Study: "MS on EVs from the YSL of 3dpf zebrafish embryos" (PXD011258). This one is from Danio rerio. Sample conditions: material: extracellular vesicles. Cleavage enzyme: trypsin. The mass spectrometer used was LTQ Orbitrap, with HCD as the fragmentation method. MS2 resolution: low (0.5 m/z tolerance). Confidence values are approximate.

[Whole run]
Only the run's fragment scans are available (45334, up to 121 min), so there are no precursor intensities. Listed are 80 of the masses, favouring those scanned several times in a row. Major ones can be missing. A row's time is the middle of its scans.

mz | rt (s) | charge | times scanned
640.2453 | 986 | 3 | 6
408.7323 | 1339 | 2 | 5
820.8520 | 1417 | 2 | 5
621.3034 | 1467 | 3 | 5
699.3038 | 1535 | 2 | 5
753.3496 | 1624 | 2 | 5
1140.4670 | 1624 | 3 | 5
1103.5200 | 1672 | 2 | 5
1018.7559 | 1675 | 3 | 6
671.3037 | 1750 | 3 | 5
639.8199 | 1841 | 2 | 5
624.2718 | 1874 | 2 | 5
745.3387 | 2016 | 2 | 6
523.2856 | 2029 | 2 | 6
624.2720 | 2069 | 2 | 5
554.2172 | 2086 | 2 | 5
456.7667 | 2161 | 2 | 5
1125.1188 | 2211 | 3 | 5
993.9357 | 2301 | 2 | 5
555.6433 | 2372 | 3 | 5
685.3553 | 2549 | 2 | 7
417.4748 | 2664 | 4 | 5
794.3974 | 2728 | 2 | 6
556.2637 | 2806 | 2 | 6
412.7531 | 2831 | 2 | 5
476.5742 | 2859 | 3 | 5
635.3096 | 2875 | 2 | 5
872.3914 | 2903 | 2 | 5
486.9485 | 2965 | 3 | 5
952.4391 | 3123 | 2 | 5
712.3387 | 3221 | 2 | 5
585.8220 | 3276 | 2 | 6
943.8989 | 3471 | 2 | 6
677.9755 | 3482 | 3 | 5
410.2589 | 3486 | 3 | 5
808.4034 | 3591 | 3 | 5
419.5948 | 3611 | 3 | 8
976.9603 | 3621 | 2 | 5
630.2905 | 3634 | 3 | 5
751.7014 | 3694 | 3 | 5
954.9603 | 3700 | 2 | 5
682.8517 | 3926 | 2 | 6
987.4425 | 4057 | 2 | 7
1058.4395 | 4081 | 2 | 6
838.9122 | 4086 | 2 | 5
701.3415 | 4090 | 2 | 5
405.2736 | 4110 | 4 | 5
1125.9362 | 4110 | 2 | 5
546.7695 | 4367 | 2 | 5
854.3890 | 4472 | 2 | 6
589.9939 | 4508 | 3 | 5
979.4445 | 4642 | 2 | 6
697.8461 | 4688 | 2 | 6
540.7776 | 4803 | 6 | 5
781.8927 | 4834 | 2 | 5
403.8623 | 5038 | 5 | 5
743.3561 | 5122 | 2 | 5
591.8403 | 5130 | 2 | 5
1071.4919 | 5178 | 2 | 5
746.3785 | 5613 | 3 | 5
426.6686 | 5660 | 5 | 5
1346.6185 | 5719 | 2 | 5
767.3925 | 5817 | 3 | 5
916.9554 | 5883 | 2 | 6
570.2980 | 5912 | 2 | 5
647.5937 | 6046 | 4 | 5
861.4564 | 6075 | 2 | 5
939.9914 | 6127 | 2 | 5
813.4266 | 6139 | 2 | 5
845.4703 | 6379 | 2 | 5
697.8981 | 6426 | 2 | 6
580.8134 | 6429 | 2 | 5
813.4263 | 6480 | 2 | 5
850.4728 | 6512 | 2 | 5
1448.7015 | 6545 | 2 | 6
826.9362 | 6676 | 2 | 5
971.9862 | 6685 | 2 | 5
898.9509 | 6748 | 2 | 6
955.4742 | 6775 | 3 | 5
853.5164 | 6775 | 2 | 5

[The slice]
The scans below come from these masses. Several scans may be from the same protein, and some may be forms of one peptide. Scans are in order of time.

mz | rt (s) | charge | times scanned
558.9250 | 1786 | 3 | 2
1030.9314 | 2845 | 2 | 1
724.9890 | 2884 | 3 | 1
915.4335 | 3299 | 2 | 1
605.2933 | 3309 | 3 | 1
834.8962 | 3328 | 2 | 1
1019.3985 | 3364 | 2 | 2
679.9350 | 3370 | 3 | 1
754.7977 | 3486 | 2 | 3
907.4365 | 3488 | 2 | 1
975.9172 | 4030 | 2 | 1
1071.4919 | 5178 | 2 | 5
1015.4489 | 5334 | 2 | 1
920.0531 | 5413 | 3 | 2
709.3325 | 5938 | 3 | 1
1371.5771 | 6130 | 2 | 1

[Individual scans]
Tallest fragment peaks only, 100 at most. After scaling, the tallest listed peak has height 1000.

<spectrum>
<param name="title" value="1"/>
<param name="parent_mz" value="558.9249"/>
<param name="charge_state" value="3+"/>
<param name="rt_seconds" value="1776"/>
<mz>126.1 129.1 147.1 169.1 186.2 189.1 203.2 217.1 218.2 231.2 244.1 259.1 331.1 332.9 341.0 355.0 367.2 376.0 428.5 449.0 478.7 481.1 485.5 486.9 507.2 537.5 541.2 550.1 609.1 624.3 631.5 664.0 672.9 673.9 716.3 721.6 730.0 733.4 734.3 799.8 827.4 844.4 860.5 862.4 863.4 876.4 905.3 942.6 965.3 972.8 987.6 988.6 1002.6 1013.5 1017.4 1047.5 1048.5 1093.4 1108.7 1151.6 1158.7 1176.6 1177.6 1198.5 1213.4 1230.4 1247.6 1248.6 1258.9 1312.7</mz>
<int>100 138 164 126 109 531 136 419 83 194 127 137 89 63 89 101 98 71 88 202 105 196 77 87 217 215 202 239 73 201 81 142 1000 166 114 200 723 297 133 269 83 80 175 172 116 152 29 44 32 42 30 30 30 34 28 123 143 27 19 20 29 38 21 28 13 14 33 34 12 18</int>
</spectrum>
Sequence: SENPAEGKEPESSWK (confidence 0.99)
Protein: Sodium/potassium-transporting ATPase subunit beta (atp1b3a, Q8QHI1)
Fragment annotation: 672.9 (y12++), 730.0 (y13++), 189.1 (a2+), 217.1 (b2+), 733.4 (y6+), 507.2 (y4+), 449.0 (y12+++), 624.3 (y11++), 862.4 (y7+), 147.1 (y1+), 664.0 (y12-H2O++), 129.1 (y1-H2O+), 734.3 (y6+ isotope), 1047.5 (y9+), 863.4 (y7+ isotope), 716.3 (y6-NH3+), 367.2 (y6++), 331.1 (b3+), 486.9 (y8-H2O++ or y13+++), 844.4 (y7-H2O+), 942.6 (b9+), 1176.6 (y10+), 1247.6 (y11+), 1158.7 (y10-H2O+), 1177.6 (y10+ isotope)

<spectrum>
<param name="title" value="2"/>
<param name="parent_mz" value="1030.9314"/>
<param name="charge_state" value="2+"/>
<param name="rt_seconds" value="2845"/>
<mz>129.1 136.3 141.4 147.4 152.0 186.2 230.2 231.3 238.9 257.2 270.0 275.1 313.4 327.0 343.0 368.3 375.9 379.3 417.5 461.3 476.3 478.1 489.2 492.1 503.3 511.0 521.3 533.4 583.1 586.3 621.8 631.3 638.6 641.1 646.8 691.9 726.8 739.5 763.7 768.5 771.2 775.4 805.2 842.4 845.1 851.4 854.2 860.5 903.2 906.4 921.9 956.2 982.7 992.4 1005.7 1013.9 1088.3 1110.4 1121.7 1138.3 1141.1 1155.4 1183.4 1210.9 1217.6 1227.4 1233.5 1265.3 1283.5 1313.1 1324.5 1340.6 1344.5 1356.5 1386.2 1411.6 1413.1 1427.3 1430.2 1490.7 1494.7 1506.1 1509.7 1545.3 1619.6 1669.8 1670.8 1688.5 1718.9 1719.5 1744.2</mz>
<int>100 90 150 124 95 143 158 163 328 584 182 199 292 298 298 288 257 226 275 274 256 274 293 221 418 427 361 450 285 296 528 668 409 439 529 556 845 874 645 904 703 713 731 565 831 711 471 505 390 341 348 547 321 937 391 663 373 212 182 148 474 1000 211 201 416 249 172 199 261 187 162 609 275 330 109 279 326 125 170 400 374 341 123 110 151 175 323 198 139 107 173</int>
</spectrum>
Sequence: NDLC[Carbamidomethyl]M[Oxidation]AGQYSEQDGESLK (confidence 0.99)
Protein: Sodium/potassium-transporting ATPase subunit beta (atp1b3a, Q8QHI1)
Fragment annotation: 1155.4 (y10+), 992.4 (y9+), 1340.6 (y12+), 533.4 (y5+), 503.3 (b4+), 906.4 (b8+), 343.0 (b3+), 1411.6 (y13+), 1283.5 (y11+), 476.3 (y4+), 230.2 (b2+), 1718.9 (y15+), 129.1 (y1-H2O+), 136.3 (imm. Y)

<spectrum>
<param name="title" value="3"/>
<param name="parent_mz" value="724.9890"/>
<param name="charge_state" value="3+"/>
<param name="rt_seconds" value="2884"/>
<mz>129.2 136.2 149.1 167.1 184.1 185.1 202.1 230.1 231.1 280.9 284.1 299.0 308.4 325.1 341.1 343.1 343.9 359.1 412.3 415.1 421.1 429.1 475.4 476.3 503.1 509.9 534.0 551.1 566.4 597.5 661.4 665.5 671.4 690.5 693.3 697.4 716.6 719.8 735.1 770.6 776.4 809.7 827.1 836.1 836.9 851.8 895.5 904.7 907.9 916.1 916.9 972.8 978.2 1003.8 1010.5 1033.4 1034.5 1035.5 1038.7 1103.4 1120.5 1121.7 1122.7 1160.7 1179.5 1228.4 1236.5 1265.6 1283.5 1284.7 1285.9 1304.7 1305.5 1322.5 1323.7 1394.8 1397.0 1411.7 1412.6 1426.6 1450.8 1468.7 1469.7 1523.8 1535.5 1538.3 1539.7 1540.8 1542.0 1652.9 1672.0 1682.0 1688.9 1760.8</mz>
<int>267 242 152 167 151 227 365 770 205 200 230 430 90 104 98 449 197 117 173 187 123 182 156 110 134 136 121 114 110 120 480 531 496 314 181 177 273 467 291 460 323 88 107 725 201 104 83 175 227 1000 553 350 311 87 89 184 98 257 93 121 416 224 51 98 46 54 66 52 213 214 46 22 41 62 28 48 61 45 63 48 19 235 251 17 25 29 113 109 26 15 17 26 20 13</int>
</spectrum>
Against scan 2, the neutral mass is about 112.10 Da heavier. Recurring here: scan 2's b2+, b3+ and b4+.
Sequence: NDLC[Carbamidomethyl]MAGQYSEQDGESLKK (confidence 0.99)
Protein: Sodium/potassium-transporting ATPase subunit beta (atp1b3a, Q8QHI1)
Fragment annotation: 916.1 (y16++), 230.1 (b2+), 836.1 (y15++), 661.4 (y6+), 770.6 (y14++), 343.1 (b3+), 1120.5 (y10+), 202.1 (a2+), 972.8 (y17++), 776.4 (y7+), 690.5 (b12-H2O++), 735.1 (y13++), 1469.7 (y13+ isotope), 136.2 (imm. Y), 1468.7 (y13+), 1284.7 (y11+ isotope), 1283.5 (y11+), 1033.4 (y9+), 697.4 (y12-H2O++), 475.4 (y4+), 503.1 (b4+), 1539.7 (y14+), 1540.8 (y14+ isotope), 325.1 (b3-H2O+), 1034.5 (y9+ isotope), 1265.6 (y11-H2O+), 1411.7 (y12+)

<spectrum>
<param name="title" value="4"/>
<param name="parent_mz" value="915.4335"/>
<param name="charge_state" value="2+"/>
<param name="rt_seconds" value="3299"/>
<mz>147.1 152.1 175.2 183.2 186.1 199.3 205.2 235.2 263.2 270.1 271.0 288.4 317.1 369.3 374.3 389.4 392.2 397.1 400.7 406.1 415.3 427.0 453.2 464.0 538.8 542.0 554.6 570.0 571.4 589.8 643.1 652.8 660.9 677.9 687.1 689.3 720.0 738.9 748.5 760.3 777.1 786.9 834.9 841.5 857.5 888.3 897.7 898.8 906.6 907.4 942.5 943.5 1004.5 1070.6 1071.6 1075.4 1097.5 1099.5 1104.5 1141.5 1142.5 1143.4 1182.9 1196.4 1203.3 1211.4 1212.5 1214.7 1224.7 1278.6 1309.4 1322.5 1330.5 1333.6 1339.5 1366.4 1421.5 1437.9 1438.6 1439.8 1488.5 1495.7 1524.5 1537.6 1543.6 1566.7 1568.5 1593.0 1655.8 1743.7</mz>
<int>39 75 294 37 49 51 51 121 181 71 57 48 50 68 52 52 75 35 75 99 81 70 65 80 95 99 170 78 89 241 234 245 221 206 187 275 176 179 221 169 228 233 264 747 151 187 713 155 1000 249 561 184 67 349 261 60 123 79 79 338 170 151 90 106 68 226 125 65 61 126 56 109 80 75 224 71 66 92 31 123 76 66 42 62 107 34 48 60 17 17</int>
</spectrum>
Sequence: [Acetyl]-EYGC[Carbamidomethyl]HAQTPQIQSIR (confidence 0.60); or another sequence or form (confidence 0.40)
Protein: Crystallin, beta A1b (cryba1b, Q6DGY4), if the peptide is right
Fragment annotation: 906.6 (precursor-H2O++), 841.5 (y7+), 942.5 (y8+), 1070.6 (y9+), 1141.5 (y10+), 175.2 (y1+), 689.3 (b5+), 1071.6 (y9+ isotope), 748.5 (y13++), 888.3 (b7+), 943.5 (y8+ isotope), 720.0 (y12++), 1142.5 (y10+ isotope), 760.3 (b6+), 1278.6 (y11+), 1196.4 (b10-H2O+), 571.4 (y10++), 392.2 (b3+), 1495.7 (y13+), 1214.7 (b10+), 317.1 (b2-H2O+), 288.4 (y2+), 1655.8 (b14+)

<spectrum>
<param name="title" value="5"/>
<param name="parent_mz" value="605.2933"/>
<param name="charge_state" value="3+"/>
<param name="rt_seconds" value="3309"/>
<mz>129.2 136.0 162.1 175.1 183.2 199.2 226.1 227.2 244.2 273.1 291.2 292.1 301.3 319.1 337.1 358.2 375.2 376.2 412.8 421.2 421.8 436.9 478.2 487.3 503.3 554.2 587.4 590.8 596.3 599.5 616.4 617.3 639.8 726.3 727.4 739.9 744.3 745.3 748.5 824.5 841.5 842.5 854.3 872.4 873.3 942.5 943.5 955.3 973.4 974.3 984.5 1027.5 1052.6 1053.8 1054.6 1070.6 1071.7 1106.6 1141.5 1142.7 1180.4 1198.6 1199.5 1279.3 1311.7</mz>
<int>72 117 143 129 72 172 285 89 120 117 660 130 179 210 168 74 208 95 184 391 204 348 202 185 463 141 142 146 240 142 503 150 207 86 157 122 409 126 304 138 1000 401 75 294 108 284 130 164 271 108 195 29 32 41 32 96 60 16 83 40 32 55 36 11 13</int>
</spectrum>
Sequence: [Delta:H(2)C(2)]-EYGC[Carbamidomethyl]HAQTPQIQSIR (confidence 0.40); or another sequence or form (confidence 0.60)
Protein: Crystallin, beta A1b (cryba1b, Q6DGY4), if the peptide is right
Fragment annotation: 841.5 (y7+), 291.2 (a2+), 616.4 (y5+), 503.3 (y4+), 744.3 (y6+ or b6+), 842.5 (y7+ isotope), 421.2 (y7++), 436.9 (b7++), 748.5 (y13++), 872.4 (b7+), 942.5 (y8+), 973.4 (b8+), 319.1 (b2+), 375.2 (y3+), 639.8 (y11++), 478.2 (b8-H2O++), 487.3 (b8++), 337.1 (b5++), 955.3 (b8-H2O+), 727.4 (y6-NH3+), 617.3 (y5+ isotope), 590.8 (b10-H2O++), 824.5 (y7-NH3+), 943.5 (y8+ isotope), 175.1 (y1+), 136.0 (imm. Y), 974.3 (b8+ isotope), 873.3 (b7+ isotope), 1070.6 (y9+), 726.3 (b6-H2O+), 1141.5 (y10+), 854.3 (b7-H2O+), 1071.7 (y9+ isotope), 1198.6 (b10+), 1142.7 (y10+ isotope), 1199.5 (b10+ isotope), 1052.6 (y9-H2O+), 1180.4 (b10-H2O+), 1311.7 (b11+)

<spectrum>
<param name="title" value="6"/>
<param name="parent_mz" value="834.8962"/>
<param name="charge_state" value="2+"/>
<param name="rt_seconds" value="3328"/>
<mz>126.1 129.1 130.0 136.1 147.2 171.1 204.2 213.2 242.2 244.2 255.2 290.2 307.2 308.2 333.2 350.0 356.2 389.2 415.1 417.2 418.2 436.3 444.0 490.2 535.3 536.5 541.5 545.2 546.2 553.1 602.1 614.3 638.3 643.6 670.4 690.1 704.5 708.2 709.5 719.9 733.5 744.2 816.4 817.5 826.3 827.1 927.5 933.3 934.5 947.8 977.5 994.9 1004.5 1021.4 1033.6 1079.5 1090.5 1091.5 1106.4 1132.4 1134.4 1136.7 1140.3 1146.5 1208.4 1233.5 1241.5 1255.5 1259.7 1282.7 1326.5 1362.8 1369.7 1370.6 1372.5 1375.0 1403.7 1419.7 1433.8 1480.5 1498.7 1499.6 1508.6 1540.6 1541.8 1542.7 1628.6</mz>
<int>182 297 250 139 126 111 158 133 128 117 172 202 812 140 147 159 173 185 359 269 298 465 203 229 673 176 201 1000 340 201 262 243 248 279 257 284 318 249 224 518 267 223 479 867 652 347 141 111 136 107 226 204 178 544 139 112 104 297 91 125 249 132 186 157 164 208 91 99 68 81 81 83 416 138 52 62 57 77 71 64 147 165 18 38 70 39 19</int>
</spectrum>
Sequence: [Acetyl]-KEDYNSELIVEC[Carbamidomethyl]K (confidence 0.85); or K[Acetyl]EDYNSELIVEC[Carbamidomethyl]K (confidence 0.05)
Localization is not certain.
Protein: Sodium/potassium-transporting ATPase subunit beta (atp1b3a, Q8QHI1)
Fragment annotation, assuming the first: 307.2 (y2+), 535.3 (y4+), 826.3 (precursor-H2O++), 1021.4 (b8+), 436.3 (y3+), 1369.7 (y11+), 415.1 (b3+), 418.2 (y3-H2O+), 129.1 (y1-H2O+), 1091.5 (y9+), 1134.4 (b9+), 977.5 (y8+), 1233.5 (b10+), 1004.5 (b8-NH3+), 1499.6 (y12+ isotope), 1498.7 (y12+), 136.1 (imm. Y), 1370.6 (y11+ isotope), 147.2 (y1+), 171.1 (b1+), 1362.8 (b11+), 1480.5 (y12-H2O+)

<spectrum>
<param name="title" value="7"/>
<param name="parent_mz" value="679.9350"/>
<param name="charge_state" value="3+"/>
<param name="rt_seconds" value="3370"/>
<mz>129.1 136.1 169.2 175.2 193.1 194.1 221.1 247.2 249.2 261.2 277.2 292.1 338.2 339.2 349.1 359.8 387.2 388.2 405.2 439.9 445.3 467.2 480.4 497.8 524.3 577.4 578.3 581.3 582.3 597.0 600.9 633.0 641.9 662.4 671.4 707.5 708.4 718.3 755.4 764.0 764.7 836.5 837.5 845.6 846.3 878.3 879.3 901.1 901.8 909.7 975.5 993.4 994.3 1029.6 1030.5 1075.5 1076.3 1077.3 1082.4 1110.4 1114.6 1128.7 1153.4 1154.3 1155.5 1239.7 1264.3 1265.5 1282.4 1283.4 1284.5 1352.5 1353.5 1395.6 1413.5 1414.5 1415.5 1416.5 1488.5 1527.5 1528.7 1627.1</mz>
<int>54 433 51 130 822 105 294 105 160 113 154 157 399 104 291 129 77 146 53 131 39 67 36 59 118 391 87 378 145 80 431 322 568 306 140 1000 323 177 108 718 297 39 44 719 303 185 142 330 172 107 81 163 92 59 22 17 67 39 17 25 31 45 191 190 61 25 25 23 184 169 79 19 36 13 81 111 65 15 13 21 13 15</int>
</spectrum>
Sequence: GYQYLMEC[Carbamidomethyl]DC[Carbamidomethyl]HGGEYR (confidence 0.99)
Protein: Crystallin, beta A1b (cryba1b, Q6DGY4)
Fragment annotation: 707.5 (y11++), 193.1 (a2+), 845.6 (y13++), 764.0 (y12++), 641.9 (y10++), 136.1 (imm. Y), 338.2 (y2+), 577.4 (y9++), 581.3 (y5+), 221.1 (b2+), 349.1 (b3+), 1153.4 (y9+), 878.3 (y7+), 1282.4 (y10+), 718.3 (y6+), 1283.4 (y10+ isotope), 993.4 (y8+), 582.3 (y5+ isotope), 439.9 (y7++), 175.2 (y1+), 359.8 (y6++), 524.3 (y4+), 909.7 (y14++), 994.3 (y8+ isotope), 1413.5 (y11+), 467.2 (y3+), 836.5 (y13-H2O++)

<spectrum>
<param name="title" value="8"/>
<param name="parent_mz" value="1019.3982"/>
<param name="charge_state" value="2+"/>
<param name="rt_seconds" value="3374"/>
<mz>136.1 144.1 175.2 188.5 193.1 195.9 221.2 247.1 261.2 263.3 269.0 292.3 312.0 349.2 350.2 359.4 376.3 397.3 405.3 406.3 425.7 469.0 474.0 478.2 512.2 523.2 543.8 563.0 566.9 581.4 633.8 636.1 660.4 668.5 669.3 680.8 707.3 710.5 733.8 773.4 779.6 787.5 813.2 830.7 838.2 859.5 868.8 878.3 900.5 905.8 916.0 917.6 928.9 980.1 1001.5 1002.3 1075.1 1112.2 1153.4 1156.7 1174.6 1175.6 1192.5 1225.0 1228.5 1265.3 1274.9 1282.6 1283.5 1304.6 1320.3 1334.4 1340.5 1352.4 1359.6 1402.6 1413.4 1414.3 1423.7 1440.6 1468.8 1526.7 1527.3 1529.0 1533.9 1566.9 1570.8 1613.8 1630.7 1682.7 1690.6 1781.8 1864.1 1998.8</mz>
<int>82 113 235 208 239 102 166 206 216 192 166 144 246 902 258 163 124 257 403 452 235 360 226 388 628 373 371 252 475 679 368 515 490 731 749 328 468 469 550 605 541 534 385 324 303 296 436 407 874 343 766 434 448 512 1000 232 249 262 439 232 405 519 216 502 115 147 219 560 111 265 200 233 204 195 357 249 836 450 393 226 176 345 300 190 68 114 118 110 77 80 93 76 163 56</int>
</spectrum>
Same neutral mass as scan 7, in a different charge state and at about the same time. Recurring here: that scan's b3+, y1+, y5+, y7+, y9+, y10+, y11+ and y11++.
Sequence: GYQYLMEC[Carbamidomethyl]DC[Carbamidomethyl]HGGEYR (confidence 0.99)
Protein: Crystallin, beta A1b (cryba1b, Q6DGY4)
Fragment annotation: 349.2 (b3+), 1413.4 (y11+), 581.4 (y5+), 512.2 (b4+), 1282.6 (y10+), 707.3 (y11++), 1414.3 (y11+ isotope), 1153.4 (y9+), 878.3 (y7+), 1526.7 (y12+), 350.2 (b3+ isotope), 193.1 (a2+), 175.2 (y1+), 1440.6 (b11-NH3+), 221.2 (b2+), 1283.5 (y10+ isotope), 136.1 (imm. Y), 1682.7 (b14-H2O+)

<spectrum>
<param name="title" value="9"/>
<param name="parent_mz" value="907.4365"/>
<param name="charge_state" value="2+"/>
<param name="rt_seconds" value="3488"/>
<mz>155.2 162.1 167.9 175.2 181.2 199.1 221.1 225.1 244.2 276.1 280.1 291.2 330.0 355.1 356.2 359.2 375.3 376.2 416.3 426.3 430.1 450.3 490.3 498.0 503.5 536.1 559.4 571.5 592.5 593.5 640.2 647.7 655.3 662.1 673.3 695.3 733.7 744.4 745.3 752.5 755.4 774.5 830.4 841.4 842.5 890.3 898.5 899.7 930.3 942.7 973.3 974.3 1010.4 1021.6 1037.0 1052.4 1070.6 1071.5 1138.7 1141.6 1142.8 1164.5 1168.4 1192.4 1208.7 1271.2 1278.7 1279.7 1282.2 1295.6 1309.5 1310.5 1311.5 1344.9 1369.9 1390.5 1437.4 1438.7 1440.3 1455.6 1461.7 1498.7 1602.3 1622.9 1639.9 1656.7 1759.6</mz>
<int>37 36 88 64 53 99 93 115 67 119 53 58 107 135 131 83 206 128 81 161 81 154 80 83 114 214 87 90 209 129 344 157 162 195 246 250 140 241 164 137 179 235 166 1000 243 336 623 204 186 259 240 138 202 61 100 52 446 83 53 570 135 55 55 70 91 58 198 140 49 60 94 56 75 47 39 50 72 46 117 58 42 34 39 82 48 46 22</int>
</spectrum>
Sequence: [Delta:H(2)C(2)]-EYGC[Carbamidomethyl]HAQTPQIQSIR (confidence 0.80); or another sequence or form (confidence 0.20)
Protein: Crystallin, beta A1b (cryba1b, Q6DGY4), if the peptide is right
Fragment annotation: 841.4 (y7+), 898.5 (precursor-H2O++), 1141.6 (y10+), 1070.6 (y9+), 640.2 (y11++), 942.7 (y8+), 673.3 (b5+), 842.5 (y7+ isotope), 744.4 (y6+ or b6+), 973.3 (b8+), 536.1 (b4+), 375.3 (y3+), 1278.7 (y11+), 655.3 (b5-H2O+), 1279.7 (y11+ isotope), 974.3 (b8+ isotope), 503.5 (y4+), 571.5 (y10++), 1071.5 (y9+ isotope), 1311.5 (b11+), 175.2 (y1+), 291.2 (a2+), 1052.4 (b9-H2O+), 1639.9 (b14+), 1438.7 (y12+), 1498.7 (a13+)

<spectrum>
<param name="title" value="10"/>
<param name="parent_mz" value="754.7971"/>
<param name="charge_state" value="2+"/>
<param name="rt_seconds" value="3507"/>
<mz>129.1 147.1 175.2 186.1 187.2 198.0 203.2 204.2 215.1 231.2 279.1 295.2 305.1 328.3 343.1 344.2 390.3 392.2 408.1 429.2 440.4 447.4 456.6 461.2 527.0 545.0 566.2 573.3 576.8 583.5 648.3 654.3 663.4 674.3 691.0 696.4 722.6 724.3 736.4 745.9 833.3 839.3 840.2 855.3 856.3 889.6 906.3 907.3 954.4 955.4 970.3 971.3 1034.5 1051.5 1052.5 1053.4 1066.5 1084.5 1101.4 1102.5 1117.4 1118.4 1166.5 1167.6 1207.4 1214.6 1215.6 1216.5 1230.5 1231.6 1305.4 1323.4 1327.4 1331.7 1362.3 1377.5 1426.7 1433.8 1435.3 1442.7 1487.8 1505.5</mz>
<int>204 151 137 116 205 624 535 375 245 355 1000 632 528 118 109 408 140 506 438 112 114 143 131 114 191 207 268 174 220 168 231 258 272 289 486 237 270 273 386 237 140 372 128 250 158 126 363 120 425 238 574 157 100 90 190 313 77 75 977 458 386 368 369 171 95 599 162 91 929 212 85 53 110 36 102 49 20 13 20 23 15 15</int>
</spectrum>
Sequence: MM[Oxidation]LFDC[Carbamidomethyl]ENM[Oxidation]TGK (confidence 0.55); or M[Oxidation]MLFDC[Carbamidomethyl]ENM[Oxidation]TGK (confidence 0.40); or M[Oxidation]M[Oxidation]LFDC[Carbamidomethyl]ENMTGK (confidence 0.05)
Localization is not certain.
Protein: Crystallin, beta A1b (cryba1b, Q6DGY4)
Fragment annotation, assuming the first: 279.1 (b2+), 1230.5 (y10+), 970.3 (y8+), 305.1 (y3+), 392.2 (b3+), 1117.4 (y9+), 566.2 (y5+), 654.3 (b5+), 855.3 (y7+), 745.9 (precursor-H2O++), 1231.6 (y10+ isotope), 129.1 (y1-H2O+), 856.3 (y7+ isotope), 971.3 (y8+ isotope), 147.1 (y1+), 186.1 (y2-H2O+), 1305.4 (b10+), 1377.5 (y11+)

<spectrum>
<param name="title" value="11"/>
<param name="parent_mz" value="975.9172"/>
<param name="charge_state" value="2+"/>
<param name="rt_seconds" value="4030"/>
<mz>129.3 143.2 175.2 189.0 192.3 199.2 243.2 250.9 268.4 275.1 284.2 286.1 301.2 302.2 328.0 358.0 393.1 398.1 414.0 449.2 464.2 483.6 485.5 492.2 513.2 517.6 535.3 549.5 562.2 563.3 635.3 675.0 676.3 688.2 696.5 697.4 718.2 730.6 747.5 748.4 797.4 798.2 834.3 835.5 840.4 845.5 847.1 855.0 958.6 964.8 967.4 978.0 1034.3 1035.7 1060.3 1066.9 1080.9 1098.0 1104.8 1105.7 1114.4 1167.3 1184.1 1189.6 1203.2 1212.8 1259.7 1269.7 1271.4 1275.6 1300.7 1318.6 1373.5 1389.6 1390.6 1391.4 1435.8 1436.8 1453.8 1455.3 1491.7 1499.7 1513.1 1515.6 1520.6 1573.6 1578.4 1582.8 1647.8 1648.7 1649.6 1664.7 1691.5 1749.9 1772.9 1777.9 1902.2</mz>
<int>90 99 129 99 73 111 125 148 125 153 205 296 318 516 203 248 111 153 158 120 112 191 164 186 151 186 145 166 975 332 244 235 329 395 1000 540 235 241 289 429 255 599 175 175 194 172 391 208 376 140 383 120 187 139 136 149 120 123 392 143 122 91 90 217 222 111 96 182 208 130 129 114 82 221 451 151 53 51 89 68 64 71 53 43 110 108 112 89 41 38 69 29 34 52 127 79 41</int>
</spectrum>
Sequence: [Acetyl]-AEDSDMRNELADMQQR (confidence 0.99)
Protein: Synaptosomal-associated protein 25-A (snap25a, Q5TZ66)
Fragment annotation: 696.5 (y11++), 562.2 (y4+), 748.4 (y6+), 1104.8 (y9+), 847.1 (b7+), 563.3 (y4+ isotope), 286.1 (y2-NH3+), 797.4 (y13++), 358.0 (b3+), 1389.6 (b12+), 855.0 (y14++), 414.0 (y3-NH3+), 1391.4 (y11+), 1105.7 (y9+ isotope), 175.2 (y1+), 243.2 (b2+), 1520.6 (b13+), 1373.5 (y11-H2O+), 1691.5 (y14-NH3+)

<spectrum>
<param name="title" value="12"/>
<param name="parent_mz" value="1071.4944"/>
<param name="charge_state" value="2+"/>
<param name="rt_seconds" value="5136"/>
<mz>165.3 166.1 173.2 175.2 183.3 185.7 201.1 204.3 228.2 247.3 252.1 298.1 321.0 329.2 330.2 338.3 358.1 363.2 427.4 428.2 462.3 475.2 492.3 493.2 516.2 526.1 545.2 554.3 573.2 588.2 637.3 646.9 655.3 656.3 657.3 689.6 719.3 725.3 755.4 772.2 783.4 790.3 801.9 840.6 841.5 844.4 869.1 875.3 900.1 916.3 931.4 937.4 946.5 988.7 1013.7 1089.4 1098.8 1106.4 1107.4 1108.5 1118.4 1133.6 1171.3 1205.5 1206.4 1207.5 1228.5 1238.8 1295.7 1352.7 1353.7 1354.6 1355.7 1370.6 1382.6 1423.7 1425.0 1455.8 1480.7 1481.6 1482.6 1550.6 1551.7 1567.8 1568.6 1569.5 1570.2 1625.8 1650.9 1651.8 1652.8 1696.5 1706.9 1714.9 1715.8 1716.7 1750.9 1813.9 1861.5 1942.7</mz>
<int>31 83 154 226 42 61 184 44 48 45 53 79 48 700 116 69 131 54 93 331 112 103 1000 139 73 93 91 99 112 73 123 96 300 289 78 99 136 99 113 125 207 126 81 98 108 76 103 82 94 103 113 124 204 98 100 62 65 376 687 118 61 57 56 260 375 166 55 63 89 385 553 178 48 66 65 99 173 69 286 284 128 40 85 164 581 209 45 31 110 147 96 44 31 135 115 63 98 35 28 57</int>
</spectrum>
Sequence: SIQVM[Oxidation]SGAFVC[Carbamidomethyl]YQYPGYR (confidence 0.99)
Protein: Crystallin, beta A1b (cryba1b, Q6DGY4)
Fragment annotation: 492.3 (y4+), 329.2 (b3+), 1352.7 (y10+), 1106.4 (y8+), 428.2 (b4+), 655.3 (y5+), 1480.7 (y12+), 1481.6 (y12+ isotope), 1205.5 (y9+), 175.2 (y1+), 783.4 (y6+), 946.5 (y7+), 201.1 (b2+), 1567.8 (y13+), 173.2 (a2+), 493.2 (y4+ isotope), 719.3 (b7+), 790.3 (b8+), 937.4 (b9+), 637.3 (y5-H2O+), 475.2 (y4-NH3+), 1423.7 (y11+), 338.3 (y2+), 1089.4 (y8-NH3+), 1550.6 (y13-NH3+), 1813.9 (y15+)

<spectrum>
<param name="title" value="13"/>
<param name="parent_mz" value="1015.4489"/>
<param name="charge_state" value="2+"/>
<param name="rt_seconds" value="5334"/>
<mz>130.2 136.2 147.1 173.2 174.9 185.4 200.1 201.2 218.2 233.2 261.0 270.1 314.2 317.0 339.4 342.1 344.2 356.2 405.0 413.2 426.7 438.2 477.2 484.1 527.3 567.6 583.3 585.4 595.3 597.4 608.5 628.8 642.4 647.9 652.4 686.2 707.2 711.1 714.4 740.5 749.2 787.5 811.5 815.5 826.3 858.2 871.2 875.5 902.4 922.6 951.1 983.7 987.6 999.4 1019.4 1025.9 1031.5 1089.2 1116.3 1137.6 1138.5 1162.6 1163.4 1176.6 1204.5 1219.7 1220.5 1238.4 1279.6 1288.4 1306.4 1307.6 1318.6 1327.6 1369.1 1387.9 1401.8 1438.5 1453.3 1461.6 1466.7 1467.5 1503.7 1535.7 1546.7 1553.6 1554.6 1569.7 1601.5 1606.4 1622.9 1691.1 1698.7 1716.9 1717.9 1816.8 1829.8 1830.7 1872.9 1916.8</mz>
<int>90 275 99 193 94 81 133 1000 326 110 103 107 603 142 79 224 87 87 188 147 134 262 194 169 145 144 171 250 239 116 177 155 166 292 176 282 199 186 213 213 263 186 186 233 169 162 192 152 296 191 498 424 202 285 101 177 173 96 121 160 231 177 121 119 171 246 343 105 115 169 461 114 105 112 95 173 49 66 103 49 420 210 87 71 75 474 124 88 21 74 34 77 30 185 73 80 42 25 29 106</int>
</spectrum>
Sequence: SLLYSC[Carbamidomethyl]SGMEDTTFGYAK (confidence 0.99)
Protein: Sodium/potassium-transporting ATPase subunit beta (atp1b3a, Q8QHI1)
Fragment annotation: 201.2 (b2+), 314.2 (b3+), 1553.6 (y14+), 1306.4 (y12+), 1466.7 (y13+), 218.2 (y2+), 902.4 (y8+), 999.4 (b9+), 686.2 (y6+), 136.2 (imm. Y), 438.2 (y4+), 585.4 (y5+), 1219.7 (y11+), 1467.5 (y13+ isotope), 477.2 (b4+), 173.2 (a2+), 787.5 (y7+), 811.5 (b7+), 1716.9 (y15+), 1162.6 (y10+), 1031.5 (y9+), 200.1 (y2-H2O+), 1554.6 (y14+ isotope), 147.1 (y1+), 130.2 (y1-NH3+), 1717.9 (y15+ isotope), 1535.7 (y14-H2O+), 1829.8 (y16+), 1698.7 (y15-H2O+), 1830.7 (y16+ isotope)

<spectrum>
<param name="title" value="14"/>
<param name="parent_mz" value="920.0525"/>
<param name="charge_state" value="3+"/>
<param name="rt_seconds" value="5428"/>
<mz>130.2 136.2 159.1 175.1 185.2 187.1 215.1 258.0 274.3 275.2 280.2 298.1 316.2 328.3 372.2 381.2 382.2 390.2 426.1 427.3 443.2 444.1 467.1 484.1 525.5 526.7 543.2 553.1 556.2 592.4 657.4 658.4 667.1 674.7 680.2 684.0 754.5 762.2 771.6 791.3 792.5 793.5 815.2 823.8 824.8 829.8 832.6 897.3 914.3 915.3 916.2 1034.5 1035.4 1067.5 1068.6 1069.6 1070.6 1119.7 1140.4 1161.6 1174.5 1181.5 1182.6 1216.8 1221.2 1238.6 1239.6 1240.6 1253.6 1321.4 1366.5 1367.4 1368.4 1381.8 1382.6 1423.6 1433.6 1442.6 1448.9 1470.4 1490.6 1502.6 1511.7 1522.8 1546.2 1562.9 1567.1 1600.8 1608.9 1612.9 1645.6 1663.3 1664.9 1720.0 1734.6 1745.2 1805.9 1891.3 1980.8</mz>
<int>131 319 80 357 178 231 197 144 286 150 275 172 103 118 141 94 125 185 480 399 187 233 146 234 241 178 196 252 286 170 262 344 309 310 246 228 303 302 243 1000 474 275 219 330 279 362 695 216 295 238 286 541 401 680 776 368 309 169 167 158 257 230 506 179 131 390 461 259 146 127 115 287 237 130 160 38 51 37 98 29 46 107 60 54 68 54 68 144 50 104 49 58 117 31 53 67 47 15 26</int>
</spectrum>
Sequence: QWEVC[Carbamidomethyl]NDYPSLQGM[Oxidation]GWC[Carbamidomethyl]NNEVR (confidence 0.99)
Protein: Crystallin, beta A1b (cryba1b, Q6DGY4)
Fragment annotation: 791.3 (y6+), 832.6 (y14++), 1034.5 (y8+), 426.1 (b3-H2O+), 1035.4 (y8+ isotope), 1238.6 (y10+), 175.1 (y1+), 136.2 (imm. Y), 274.3 (y2+), 1174.5 (b9-H2O+), 444.1 (b3+), 1181.5 (y9+), 684.0 (y11++), 543.2 (b4+), 298.1 (b2-NH3+), 1366.5 (y11+), 316.2 (y5++), 159.1 (imm. W), 1645.6 (y14-H2O+)

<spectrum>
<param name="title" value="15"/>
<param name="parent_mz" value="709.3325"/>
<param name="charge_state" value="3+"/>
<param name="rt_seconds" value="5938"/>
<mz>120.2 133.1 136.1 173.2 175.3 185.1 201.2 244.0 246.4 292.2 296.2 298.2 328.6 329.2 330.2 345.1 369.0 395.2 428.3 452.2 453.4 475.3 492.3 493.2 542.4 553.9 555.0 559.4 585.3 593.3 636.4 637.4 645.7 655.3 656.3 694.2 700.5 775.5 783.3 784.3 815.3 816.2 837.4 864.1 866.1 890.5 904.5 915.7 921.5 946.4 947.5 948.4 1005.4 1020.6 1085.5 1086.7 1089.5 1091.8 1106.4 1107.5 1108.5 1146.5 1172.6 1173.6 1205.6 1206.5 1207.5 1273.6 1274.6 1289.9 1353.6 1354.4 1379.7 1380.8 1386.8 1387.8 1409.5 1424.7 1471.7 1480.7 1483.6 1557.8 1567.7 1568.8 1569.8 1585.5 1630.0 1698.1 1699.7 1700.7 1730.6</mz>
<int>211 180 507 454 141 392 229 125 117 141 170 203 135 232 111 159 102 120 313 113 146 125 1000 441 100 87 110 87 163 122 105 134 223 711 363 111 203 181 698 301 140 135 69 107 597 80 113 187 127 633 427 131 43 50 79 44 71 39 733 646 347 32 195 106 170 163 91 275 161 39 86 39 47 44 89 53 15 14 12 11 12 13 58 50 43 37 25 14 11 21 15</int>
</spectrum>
Against scan 12, the neutral mass is about 16.00 Da lighter. Recurring here: scan 12's y4+, y5+, y6+, y7+, y8+, y9+, y12+ and y13+. Shifted by that mass: that scan's b9+ to 921.5.
Sequence: SIQVMSGAFVC[Carbamidomethyl]YQYPGYR (confidence 0.99)
Protein: Crystallin, beta A1b (cryba1b, Q6DGY4)
Fragment annotation: 492.3 (y4+), 1106.4 (y8+), 655.3 (y5+), 783.3 (y6+), 1107.5 (y8+ isotope), 946.4 (y7+), 866.1 (b15++), 136.1 (imm. Y), 173.2 (a2+), 493.2 (y4+ isotope), 947.5 (y7+ isotope), 656.3 (y5+ isotope), 428.3 (b4+), 784.3 (y6+ isotope), 329.2 (b3+), 201.2 (b2+), 120.2 (imm. F), 775.5 (y13-H2O++), 1205.6 (y9+), 1206.5 (y9+ isotope), 175.3 (y1+), 637.4 (y5-H2O+), 921.5 (b9+), 475.3 (y4-NH3+), 395.2 (y3+), 452.2 (b9-H2O++), 904.5 (b9-NH3+), 559.4 (b5+), 553.9 (y8++), 890.5 (y15-H2O++), 1089.5 (y8-NH3+), 1567.7 (y13+), 1568.8 (y13+ isotope), 1020.6 (b10+), 1471.7 (b13+), 1480.7 (y12+)

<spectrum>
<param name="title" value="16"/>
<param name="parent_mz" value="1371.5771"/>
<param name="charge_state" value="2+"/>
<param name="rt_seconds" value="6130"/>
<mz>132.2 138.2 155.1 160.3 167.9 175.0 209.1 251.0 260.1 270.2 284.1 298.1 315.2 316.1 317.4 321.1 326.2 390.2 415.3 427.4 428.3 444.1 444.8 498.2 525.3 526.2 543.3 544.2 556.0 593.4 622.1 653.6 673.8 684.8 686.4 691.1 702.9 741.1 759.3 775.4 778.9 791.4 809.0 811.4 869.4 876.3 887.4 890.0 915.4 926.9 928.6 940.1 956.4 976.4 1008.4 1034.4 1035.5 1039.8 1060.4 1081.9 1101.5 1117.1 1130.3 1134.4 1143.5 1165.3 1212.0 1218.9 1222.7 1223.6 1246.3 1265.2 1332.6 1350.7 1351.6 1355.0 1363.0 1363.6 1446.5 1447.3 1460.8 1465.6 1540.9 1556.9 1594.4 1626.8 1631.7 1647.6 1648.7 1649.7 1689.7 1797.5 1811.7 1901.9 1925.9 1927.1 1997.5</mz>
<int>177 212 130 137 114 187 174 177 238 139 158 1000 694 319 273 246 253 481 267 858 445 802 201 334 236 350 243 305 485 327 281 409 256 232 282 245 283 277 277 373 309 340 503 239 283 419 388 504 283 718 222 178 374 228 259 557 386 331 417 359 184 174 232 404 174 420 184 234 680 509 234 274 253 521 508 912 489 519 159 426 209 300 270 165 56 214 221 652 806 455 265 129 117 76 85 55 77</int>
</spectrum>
Against scan 14, the neutral mass is about 16.00 Da lighter. Recurring here: that scan's b3+, b4+, y1+, y6+ and y8+. Shifted by that mass: scan 14's y9+ to 1165.3, y10+ to 1222.7, y11+ to 1350.7.
Sequence: QWEVC[Carbamidomethyl]NDYPSLQGMGWC[Carbamidomethyl]NNEVR (confidence 0.99)
Protein: Crystallin, beta A1b (cryba1b, Q6DGY4)
Fragment annotation: 298.1 (b2-NH3+), 1648.7 (y14+ isotope), 444.1 (b3+), 315.2 (b2+), 1222.7 (y10+), 1647.6 (y14+), 1034.4 (y8+), 1350.7 (y11+), 1223.6 (y10+ isotope), 1351.6 (y11+ isotope), 1165.3 (y9+), 1035.5 (y8+ isotope), 526.2 (b4-NH3+), 791.4 (y6+), 915.4 (b7-NH3+), 543.3 (b4+), 525.3 (b4-H2O+), 175.0 (y1+), 1446.5 (y12-NH3+), 1925.9 (y16+), 1927.1 (y16+ isotope)

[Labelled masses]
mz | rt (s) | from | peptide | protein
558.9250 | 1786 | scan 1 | SENPAEGKEPESSWK | atp1b3a
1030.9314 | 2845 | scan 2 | NDLC[Carbamidomethyl]M[Oxidation]AGQYSEQDGESLK | atp1b3a
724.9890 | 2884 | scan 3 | NDLC[Carbamidomethyl]MAGQYSEQDGESLKK | atp1b3a
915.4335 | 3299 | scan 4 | [Acetyl]-EYGC[Carbamidomethyl]HAQTPQIQSIR (uncertain) | cryba1b, if the peptide is right
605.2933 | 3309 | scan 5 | [Delta:H(2)C(2)]-EYGC[Carbamidomethyl]HAQTPQIQSIR (only a guess) | cryba1b, if the peptide is right
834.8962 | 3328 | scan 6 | [Acetyl]-KEDYNSELIVEC[Carbamidomethyl]K (site uncertain) | atp1b3a
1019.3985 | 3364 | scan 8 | GYQYLMEC[Carbamidomethyl]DC[Carbamidomethyl]HGGEYR | cryba1b
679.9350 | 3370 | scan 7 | GYQYLMEC[Carbamidomethyl]DC[Carbamidomethyl]HGGEYR | cryba1b
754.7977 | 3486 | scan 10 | MM[Oxidation]LFDC[Carbamidomethyl]ENM[Oxidation]TGK (site uncertain) | cryba1b
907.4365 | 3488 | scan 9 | [Delta:H(2)C(2)]-EYGC[Carbamidomethyl]HAQTPQIQSIR (uncertain) | cryba1b, if the peptide is right
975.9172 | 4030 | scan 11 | [Acetyl]-AEDSDMRNELADMQQR | snap25a
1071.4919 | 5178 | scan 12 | SIQVM[Oxidation]SGAFVC[Carbamidomethyl]YQYPGYR | cryba1b
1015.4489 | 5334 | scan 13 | SLLYSC[Carbamidomethyl]SGMEDTTFGYAK | atp1b3a
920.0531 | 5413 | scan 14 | QWEVC[Carbamidomethyl]NDYPSLQGM[Oxidation]GWC[Carbamidomethyl]NNEVR | cryba1b
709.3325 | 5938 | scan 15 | SIQVMSGAFVC[Carbamidomethyl]YQYPGYR | cryba1b
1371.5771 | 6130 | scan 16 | QWEVC[Carbamidomethyl]NDYPSLQGMGWC[Carbamidomethyl]NNEVR | cryba1b

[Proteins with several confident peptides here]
- Scans 1, 2, 3, 6 and 13: 5 peptides of Sodium/potassium-transporting ATPase subunit beta (atp1b3a, Q8QHI1). These scans cover residues 5-19, 124-142, 149-166 and 239-251 of its 278 residues.
- Scans 7, 8, 10, 12, 14, 15 and 16: 4 peptides of Crystallin, beta A1b (cryba1b, Q6DGY4). These scans cover residues 109-176 of its 198 residues. Scans 4, 5 and 9 may belong here too.